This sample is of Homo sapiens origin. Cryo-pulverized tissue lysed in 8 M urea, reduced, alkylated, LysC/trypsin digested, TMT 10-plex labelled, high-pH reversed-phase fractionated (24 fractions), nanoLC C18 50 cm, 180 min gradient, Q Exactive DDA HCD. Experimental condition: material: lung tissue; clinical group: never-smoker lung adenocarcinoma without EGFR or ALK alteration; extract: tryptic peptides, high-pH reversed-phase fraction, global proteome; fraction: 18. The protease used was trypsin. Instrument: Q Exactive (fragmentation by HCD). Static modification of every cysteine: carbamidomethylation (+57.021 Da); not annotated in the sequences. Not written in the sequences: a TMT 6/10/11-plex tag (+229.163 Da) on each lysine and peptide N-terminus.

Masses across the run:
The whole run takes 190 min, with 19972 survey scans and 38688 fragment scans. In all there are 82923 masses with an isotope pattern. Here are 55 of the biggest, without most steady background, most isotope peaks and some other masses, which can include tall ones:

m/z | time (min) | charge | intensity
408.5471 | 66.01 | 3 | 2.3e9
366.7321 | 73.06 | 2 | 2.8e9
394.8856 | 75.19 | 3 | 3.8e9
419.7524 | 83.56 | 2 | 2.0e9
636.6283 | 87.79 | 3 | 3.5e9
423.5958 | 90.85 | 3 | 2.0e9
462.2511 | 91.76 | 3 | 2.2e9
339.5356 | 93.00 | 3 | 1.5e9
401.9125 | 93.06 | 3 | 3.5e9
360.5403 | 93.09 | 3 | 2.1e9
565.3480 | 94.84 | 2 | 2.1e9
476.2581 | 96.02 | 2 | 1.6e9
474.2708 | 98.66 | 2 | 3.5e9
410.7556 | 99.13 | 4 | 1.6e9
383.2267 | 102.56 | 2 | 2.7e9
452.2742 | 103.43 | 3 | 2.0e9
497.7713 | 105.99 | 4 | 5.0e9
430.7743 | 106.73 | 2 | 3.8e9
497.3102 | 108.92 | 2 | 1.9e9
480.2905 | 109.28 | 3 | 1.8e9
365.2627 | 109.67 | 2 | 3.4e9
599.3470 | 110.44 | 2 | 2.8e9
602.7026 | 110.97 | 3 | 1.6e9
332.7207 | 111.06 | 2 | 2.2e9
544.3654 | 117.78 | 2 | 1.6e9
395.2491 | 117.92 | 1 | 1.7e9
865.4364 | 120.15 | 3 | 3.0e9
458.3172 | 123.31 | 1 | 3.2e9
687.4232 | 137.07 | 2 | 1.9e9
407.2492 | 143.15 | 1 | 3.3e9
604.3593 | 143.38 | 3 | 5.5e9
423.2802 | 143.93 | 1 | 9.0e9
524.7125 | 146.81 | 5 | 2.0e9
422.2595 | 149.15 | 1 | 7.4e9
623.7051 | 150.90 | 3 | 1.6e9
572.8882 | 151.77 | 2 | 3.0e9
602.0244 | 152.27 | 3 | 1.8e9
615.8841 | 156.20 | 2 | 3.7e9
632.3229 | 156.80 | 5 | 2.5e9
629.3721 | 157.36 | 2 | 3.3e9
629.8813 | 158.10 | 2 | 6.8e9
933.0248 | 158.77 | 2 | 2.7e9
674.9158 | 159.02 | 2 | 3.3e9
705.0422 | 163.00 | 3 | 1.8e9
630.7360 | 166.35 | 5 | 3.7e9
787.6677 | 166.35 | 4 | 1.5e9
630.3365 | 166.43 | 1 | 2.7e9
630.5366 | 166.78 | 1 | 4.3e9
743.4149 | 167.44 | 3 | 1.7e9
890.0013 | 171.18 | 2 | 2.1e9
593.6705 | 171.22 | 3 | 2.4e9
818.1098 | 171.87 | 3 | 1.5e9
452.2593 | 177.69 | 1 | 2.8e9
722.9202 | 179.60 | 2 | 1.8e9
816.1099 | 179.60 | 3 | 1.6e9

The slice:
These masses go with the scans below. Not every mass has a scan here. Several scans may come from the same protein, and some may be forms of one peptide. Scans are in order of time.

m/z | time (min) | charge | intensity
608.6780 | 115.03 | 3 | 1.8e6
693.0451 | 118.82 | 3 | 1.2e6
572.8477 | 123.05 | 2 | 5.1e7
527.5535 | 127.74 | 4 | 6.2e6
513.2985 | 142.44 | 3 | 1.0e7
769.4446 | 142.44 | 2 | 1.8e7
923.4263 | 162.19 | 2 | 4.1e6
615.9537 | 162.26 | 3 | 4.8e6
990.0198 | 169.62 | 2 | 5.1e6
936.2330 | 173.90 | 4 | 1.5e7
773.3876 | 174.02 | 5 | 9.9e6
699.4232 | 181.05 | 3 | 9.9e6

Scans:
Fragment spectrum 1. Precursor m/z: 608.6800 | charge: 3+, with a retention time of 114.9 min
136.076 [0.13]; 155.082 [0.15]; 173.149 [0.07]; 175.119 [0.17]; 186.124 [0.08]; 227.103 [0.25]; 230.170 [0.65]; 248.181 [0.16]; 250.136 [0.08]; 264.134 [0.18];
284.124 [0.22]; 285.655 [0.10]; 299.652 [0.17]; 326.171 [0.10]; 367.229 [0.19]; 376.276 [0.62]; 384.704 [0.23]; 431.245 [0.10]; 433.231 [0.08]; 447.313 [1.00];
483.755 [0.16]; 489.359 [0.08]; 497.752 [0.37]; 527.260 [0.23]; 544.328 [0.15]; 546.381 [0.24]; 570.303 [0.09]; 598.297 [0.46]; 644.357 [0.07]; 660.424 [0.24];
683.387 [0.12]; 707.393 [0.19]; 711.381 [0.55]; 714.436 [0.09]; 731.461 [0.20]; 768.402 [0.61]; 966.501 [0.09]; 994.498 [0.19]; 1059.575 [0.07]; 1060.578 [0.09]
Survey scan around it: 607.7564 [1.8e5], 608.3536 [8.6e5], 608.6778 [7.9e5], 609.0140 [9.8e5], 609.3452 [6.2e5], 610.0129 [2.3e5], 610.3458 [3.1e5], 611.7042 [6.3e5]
Sequences that fit:
* HCALGPEVANVAK - 99%
Marked peaks: 376.28 (y1); 447.31 (y2); 546.38 (y3); 660.42 (y4); 731.46 (y5); 367.23 (b1); 527.26 (b2); 264.13 (b2++); 598.30 (b3); 299.65 (b3++); 711.38 (b4); 768.40 (b5); 384.70 (b5++); 433.23 (b6++); 994.50 (b7); 497.75 (b7++); 714.44 (y5-NH3); 570.30 (a3); 683.39 (a4); 966.50 (a7); 155.08 (internal GP); 227.10 (internal PE); 284.12 (internal GPE); 326.17 (internal PEV); 230.17 (whole tag)

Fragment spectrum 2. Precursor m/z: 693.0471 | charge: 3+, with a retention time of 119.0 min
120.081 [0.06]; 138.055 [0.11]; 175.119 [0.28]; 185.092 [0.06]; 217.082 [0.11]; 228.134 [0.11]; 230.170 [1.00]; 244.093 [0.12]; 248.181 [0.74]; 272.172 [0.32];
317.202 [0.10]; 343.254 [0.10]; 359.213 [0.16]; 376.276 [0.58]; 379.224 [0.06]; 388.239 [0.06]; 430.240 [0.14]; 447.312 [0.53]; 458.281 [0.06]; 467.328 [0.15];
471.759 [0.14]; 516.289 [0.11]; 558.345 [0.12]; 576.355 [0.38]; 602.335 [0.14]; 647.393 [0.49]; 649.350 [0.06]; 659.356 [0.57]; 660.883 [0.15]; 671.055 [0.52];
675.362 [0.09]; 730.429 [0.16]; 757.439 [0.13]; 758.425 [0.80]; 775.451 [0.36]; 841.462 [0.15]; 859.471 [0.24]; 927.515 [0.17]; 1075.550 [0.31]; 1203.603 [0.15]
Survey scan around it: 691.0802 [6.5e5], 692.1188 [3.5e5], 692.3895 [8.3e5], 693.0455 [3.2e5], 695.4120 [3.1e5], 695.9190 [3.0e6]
Sequences that fit:
* Q[Deamidated]VGSGVTTDQVQAEAK - 99%
Marked peaks: 376.28 (y1); 447.31 (y2); 576.36 (y3); 647.39 (y4); 775.45 (y5); 359.21 (b1); 458.28 (b2); 602.34 (b4); 659.36 (b5); 758.43 (b6); 859.47 (b7); 1075.55 (b9); 1203.60 (b10); 558.35 (y3-H2O); 757.44 (y5-H2O); 379.22 (y5-H2O++); 841.46 (b7-H2O); 730.43 (a6); 217.08 (internal TD); 228.13 (internal QV); 244.09 (internal DQ); 230.17 (whole tag)

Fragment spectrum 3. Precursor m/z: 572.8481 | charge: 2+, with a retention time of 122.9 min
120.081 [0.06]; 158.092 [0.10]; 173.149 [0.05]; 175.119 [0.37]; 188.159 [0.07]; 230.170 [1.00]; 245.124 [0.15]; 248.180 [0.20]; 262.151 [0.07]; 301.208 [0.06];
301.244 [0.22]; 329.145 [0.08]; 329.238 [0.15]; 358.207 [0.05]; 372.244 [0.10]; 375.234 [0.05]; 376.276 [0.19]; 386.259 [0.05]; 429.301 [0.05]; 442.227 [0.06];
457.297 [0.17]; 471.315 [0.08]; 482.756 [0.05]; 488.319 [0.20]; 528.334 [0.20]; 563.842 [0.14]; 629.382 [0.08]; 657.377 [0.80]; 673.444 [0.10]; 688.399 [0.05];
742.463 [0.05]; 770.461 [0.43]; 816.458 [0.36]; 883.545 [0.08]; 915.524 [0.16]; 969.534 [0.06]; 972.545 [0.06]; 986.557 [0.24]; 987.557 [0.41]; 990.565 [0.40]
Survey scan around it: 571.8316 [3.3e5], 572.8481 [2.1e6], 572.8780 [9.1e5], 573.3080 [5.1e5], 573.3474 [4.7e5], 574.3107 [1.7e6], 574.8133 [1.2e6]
Sequences that fit:
* VGAAEIISR - 99%
Marked peaks: 175.12 (y1); 262.15 (y2); 375.23 (y3); 488.32 (y4); 688.40 (y6); 816.46 (y8); 329.24 (b1); 386.26 (b2); 457.30 (b3); 528.33 (b4); 657.38 (b5); 770.46 (b6); 883.55 (b7); 158.09 (y1-NH3); 245.12 (y2-NH3); 358.21 (y3-NH3); 301.24 (a1); 429.30 (a3); 629.38 (a5); 742.46 (a6); 563.84 (parent-H2O++); 329.15 (internal GAAE); 230.17 (whole tag)

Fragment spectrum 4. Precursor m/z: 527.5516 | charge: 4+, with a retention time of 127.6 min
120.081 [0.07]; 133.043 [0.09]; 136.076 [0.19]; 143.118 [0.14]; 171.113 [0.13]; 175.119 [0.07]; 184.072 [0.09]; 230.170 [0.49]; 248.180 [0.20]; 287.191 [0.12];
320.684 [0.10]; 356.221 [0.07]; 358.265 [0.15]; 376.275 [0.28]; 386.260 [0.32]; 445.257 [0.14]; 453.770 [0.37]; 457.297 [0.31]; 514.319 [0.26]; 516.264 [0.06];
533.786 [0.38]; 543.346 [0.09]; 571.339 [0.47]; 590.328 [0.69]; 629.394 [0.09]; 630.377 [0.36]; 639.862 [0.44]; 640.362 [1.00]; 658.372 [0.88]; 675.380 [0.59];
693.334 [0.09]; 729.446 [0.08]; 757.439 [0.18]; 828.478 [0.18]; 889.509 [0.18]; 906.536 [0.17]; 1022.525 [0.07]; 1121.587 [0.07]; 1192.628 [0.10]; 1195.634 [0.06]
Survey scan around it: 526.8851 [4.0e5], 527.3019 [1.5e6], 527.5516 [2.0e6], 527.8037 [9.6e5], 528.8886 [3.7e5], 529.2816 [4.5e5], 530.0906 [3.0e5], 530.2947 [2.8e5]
Sequences that fit:
* GVAGGSVAVLCPYNRK as its M+1 isotope - 99%
Marked peaks: 376.28 (y1); 906.54 (y5); 453.77 (y5++); 533.79 (y6++); 590.33 (y7++); 639.86 (y8++); 675.38 (y9++); 287.19 (b1); 386.26 (b2); 457.30 (b3); 514.32 (b4); 571.34 (b5); 658.37 (b6); 757.44 (b7); 828.48 (b8); 629.39 (y3-NH3); 889.51 (y5-NH3); 445.26 (y5-NH3++); 640.36 (b6-H2O); 358.27 (a2); 543.35 (a5); 630.38 (a6); 729.45 (a7); 143.12 (internal VA-CO); 171.11 (internal VA); 133.04 (imm C(cam)); 136.08 (imm Y); 230.17 (whole tag)

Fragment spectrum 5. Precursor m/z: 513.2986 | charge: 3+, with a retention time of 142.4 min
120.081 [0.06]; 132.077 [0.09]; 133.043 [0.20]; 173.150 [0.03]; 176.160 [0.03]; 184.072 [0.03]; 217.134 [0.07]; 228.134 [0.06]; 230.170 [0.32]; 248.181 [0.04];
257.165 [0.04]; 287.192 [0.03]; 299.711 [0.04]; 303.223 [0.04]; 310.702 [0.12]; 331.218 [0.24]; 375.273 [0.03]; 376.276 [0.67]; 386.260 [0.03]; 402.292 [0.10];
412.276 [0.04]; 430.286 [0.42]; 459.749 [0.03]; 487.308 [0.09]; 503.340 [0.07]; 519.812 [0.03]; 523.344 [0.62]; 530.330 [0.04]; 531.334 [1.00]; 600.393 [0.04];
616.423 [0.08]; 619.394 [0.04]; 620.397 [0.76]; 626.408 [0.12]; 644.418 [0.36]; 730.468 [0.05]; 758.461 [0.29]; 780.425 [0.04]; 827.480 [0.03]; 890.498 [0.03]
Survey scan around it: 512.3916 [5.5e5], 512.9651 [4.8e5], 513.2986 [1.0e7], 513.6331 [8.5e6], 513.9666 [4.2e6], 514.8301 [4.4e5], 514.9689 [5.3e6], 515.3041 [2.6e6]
Sequences that fit:
* TVTINCPFK - 99%
Marked peaks: 376.28 (y1); 523.34 (y2); 620.40 (y3); 310.70 (y3++); 780.43 (y4); 331.22 (b1); 430.29 (b2); 531.33 (b3); 644.42 (b4); 758.46 (b5); 412.28 (b2-H2O); 626.41 (b4-H2O); 303.22 (a1); 402.29 (a2); 503.34 (a3); 616.42 (a4); 730.47 (a5); 228.13 (internal IN); 120.08 (imm F); 133.04 (imm C(cam)); 230.17 (whole tag)

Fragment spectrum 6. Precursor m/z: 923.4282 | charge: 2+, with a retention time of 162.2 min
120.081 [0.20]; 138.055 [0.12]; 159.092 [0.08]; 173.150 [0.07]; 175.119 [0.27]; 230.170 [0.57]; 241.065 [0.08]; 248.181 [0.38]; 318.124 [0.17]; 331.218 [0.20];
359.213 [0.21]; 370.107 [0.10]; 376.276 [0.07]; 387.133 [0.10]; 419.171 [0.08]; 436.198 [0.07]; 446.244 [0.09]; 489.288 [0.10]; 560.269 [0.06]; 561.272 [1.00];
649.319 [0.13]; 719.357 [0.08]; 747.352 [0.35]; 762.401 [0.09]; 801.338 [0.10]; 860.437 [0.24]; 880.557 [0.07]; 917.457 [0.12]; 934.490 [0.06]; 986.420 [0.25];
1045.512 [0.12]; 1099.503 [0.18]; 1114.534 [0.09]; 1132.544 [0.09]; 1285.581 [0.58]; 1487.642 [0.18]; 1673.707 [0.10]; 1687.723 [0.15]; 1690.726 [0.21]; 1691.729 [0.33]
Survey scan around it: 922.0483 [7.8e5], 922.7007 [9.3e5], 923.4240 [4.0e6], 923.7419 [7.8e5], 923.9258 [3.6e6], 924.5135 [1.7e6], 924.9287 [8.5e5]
Sequences that fit:
* ESDWLGQSMFTCR - 99%
Marked peaks: 175.12 (y1); 436.20 (y3); 801.34 (y6); 986.42 (y8); 1099.50 (y9); 1285.58 (y10); 1487.64 (y12); 359.21 (b1); 446.24 (b2); 561.27 (b3); 747.35 (b4); 860.44 (b5); 917.46 (b6); 1045.51 (b7); 1132.54 (b8); 318.12 (y2-NH3); 419.17 (y3-NH3); 1114.53 (b8-H2O); 331.22 (a1); 719.36 (a4); 120.08 (imm F); 159.09 (imm W); 230.17 (whole tag)

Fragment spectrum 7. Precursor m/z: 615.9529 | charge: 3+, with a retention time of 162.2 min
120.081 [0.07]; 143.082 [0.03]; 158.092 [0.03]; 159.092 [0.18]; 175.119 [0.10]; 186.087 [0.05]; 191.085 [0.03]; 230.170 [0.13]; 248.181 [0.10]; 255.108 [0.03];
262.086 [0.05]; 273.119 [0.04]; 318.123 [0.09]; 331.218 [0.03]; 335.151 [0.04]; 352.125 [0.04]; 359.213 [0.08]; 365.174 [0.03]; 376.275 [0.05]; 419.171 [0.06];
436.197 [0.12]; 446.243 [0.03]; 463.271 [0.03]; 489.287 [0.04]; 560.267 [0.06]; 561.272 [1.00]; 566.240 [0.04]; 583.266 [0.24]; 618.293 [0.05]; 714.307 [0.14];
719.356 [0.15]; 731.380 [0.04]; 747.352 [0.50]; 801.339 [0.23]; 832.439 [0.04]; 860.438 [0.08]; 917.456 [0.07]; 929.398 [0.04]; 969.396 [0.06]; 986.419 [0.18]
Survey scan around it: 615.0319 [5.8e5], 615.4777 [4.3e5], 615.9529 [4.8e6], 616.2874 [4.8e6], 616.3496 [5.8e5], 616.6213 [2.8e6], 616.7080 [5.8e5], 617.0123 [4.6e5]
Same neutral mass as scan 6, at another charge and at about the same time. The peaks in common include that scan's b3, b4, b5, b6, y1, y3, y6 and y8.
Sequences that fit:
* ESDWLGQSMFTCR - 99%
Marked peaks: 175.12 (y1); 335.15 (y2); 436.20 (y3); 583.27 (y4); 714.31 (y5); 801.34 (y6); 929.40 (y7); 986.42 (y8); 359.21 (b1); 446.24 (b2); 561.27 (b3); 747.35 (b4); 860.44 (b5); 917.46 (b6); 158.09 (y1-NH3); 318.12 (y2-NH3); 419.17 (y3-NH3); 566.24 (y4-NH3); 969.40 (y8-NH3); 331.22 (a1); 719.36 (a4); 832.44 (a5); 186.09 (internal GQ); 255.11 (internal GQS-H2O); 262.09 (internal TC); 273.12 (internal GQS); 120.08 (imm F); 159.09 (imm W); 230.17 (whole tag)

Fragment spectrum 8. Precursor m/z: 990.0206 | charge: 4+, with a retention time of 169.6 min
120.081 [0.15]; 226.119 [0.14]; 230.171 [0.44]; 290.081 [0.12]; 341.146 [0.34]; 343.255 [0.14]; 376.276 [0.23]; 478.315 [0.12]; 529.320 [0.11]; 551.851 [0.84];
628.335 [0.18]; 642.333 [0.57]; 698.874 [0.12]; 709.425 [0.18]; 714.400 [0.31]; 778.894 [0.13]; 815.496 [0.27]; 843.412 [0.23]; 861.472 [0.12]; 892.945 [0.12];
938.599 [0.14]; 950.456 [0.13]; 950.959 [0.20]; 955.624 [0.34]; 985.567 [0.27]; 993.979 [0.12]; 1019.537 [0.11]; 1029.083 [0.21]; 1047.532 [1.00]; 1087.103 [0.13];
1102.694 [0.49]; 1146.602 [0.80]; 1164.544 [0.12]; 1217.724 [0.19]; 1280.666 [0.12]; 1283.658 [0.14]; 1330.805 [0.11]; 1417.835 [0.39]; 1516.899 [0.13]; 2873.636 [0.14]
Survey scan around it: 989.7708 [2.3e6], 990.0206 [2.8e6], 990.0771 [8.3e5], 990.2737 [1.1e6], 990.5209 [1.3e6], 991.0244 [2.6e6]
Sequences that fit:
* LGEGQFGEVHLCEVDSPQDLVSLDFPLNVRK as its M+1 isotope - 99%
Marked peaks: 376.28 (y1); 955.62 (y6); 478.32 (y6++); 1102.69 (y7); 551.85 (y7++); 1217.72 (y8); 1330.81 (y9); 1417.84 (y10); 709.43 (y10++); 1516.90 (y11); 815.50 (y12++); 985.57 (y15++); 1029.08 (y16++); 1280.67 (y20++); 343.26 (b1); 529.32 (b3); 714.40 (b5); 861.47 (b6); 1047.53 (b8); 1146.60 (b9); 1283.66 (b10); 642.33 (b10++); 698.87 (b11++); 778.89 (b12++); 843.41 (b13++); 892.95 (b14++); 950.46 (b15++); 993.98 (b16++); 938.60 (y6-NH3); 1019.54 (a8); 226.12 (internal PQ); 290.08 (internal CE); 341.15 (internal PQD); 120.08 (imm F); 230.17 (whole tag); 950.96 (b15++ isotope)

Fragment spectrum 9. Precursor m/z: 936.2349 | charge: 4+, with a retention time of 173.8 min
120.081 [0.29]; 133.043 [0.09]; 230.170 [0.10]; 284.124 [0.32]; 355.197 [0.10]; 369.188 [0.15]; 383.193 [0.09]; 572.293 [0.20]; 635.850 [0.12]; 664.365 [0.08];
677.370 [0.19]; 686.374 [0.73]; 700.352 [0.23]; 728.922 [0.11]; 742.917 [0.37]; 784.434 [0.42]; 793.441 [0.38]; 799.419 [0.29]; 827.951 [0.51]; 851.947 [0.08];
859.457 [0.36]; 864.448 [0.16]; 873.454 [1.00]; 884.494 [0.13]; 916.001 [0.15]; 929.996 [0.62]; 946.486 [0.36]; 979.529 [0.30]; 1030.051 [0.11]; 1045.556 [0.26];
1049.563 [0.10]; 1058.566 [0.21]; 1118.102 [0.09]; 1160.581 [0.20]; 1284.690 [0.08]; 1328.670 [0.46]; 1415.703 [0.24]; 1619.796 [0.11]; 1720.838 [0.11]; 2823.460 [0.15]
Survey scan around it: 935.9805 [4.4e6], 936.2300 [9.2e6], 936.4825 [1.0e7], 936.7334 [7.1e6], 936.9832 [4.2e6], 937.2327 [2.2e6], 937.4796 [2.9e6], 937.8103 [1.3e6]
Sequences that fit:
* EQLNLRESATITCLVTGFSPADVFVQWM[Oxidation]QR - 90%
Marked peaks: 635.85 (b9++); 686.37 (b10++); 742.92 (b11++); 793.44 (b12++); 873.45 (b13++); 930.00 (b14++); 979.53 (b15++); 1030.05 (b16++); 1058.57 (b17++); 572.29 (y4-CH4SO); 700.35 (y5-CH4SO); 799.42 (y6-CH4SO); 946.49 (y7-CH4SO); 1045.56 (y8-CH4SO); 1160.58 (y9-CH4SO); 1328.67 (y11-CH4SO); 1415.70 (y12-CH4SO); 1720.84 (y15-CH4SO); 1619.80 (y28-NH3++); 677.37 (b10-H2O++); 784.43 (b12-H2O++); 864.45 (b13-H2O++); 1049.56 (b17-H2O++); 284.12 (internal PAD); 383.19 (internal PADV); 120.08 (imm F); 133.04 (imm C(cam)); 230.17 (whole tag)

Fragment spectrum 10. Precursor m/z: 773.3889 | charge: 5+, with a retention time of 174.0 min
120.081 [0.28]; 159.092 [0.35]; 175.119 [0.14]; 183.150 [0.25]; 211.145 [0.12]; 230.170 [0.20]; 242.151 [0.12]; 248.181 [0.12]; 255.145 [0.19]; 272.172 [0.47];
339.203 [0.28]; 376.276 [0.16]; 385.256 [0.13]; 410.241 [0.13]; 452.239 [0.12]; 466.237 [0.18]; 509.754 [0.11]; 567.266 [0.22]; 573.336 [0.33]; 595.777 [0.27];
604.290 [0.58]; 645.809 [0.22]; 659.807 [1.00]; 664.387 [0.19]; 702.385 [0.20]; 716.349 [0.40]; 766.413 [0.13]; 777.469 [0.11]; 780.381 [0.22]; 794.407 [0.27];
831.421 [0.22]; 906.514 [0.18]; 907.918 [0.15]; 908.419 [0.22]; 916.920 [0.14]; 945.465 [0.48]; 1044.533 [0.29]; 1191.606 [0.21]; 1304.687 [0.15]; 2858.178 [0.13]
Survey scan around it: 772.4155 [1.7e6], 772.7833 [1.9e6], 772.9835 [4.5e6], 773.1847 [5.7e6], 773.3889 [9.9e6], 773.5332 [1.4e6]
Sequences that fit:
* YLCGAHSDGQLQEGSPIQAWQLFVNEESTIPR as its M+3 isotope - 98%
Marked peaks: 175.12 (y1); 272.17 (y2); 385.26 (y3); 573.34 (y5); 702.39 (y6); 831.42 (y7); 945.47 (y8); 1044.53 (y9); 1191.61 (y10); 1304.69 (y11); 794.41 (b5); 466.24 (b6++); 509.75 (b7++); 567.27 (b8++); 595.78 (b9++); 659.81 (b10++); 716.35 (b11++); 780.38 (b12++); 916.92 (b15++); 255.15 (y2-NH3); 907.92 (b15-H2O++); 908.42 (b15-NH3++); 766.41 (a5); 183.15 (internal PI-CO); 211.15 (internal PI); 242.15 (internal QL); 339.20 (internal PIQ); 410.24 (internal PIQA); 120.08 (imm F); 159.09 (imm W); 230.17 (whole tag)

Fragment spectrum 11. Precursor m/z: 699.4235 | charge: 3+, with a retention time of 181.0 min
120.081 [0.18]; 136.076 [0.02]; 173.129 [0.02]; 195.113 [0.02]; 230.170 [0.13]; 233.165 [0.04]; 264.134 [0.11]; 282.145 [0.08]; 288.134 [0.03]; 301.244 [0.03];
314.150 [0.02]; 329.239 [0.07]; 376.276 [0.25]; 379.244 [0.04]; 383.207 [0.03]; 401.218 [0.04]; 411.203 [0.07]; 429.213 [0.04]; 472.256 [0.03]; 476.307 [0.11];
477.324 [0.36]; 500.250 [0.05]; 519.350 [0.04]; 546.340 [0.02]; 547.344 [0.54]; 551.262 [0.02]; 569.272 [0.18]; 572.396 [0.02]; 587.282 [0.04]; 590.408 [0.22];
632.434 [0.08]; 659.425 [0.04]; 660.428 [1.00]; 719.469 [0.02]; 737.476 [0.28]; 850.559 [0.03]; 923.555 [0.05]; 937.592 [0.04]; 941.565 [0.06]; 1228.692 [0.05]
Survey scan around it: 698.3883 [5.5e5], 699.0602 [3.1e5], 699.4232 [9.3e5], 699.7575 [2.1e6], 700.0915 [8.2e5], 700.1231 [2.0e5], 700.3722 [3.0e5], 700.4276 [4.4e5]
Sequences that fit:
* VFAIPPSFASIFLTK - 99%
Marked peaks: 376.28 (y1); 477.32 (y2); 590.41 (y3); 737.48 (y4); 850.56 (y5); 937.59 (y6); 329.24 (b1); 476.31 (b2); 547.34 (b3); 660.43 (b4); 941.57 (b7); 572.40 (y3-H2O); 719.47 (y4-H2O); 923.56 (b7-H2O); 1228.69 (b10-H2O); 301.24 (a1); 519.35 (a3); 632.43 (a4); 195.11 (internal PP); 264.13 (internal PPS-H2O); 282.15 (internal PPS); 429.21 (internal PPSF); 500.25 (internal PPSFA); 587.28 (internal PPSFAS); 120.08 (imm F); 230.17 (whole tag)

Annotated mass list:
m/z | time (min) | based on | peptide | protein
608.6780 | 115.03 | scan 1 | HCALGPEVANVAK | PIGR
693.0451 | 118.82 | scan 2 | Q[Deamidated]VGSGVTTDQVQAEAK | IGHM (or a close relative)
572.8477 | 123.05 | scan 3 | VGAAEIISR | SF3B1
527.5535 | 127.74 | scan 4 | GVAGGSVAVLCPYNRK as its M+1 isotope | PIGR
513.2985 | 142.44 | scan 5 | TVTINCPFK | PIGR
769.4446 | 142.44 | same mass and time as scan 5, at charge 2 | TVTINCPFK | PIGR
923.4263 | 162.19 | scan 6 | ESDWLGQSMFTCR | IGHM
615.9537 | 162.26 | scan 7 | ESDWLGQSMFTCR | IGHM
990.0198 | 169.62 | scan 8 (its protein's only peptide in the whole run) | LGEGQFGEVHLCEVDSPQDLVSLDFPLNVRK as its M+1 isotope | DDR1 (rests on one peptide)
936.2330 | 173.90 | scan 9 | EQLNLRESATITCLVTGFSPADVFVQWM[Oxidation]QR | IGHM (or a close relative)
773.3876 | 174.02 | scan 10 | YLCGAHSDGQLQEGSPIQAWQLFVNEESTIPR as its M+3 isotope | PIGR
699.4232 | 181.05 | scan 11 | VFAIPPSFASIFLTK | IGHM (or a close relative)

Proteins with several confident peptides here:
- Scans 1, 4, 5 and 10: 4 peptides of Polymeric immunoglobulin receptor (PIGR, P01833). These scans cover residues 147-155, 256-268, 323-354 and 361-376 of its 764 residues.
- Scans 2, 6, 7, 9 and 11: 4 peptides of Immunoglobulin heavy constant mu (IGHM, P01871). These scans cover residues 154-169, 186-198, 224-238 and 339-368 of its 474 residues. 3 of the peptides could also come from a close relative.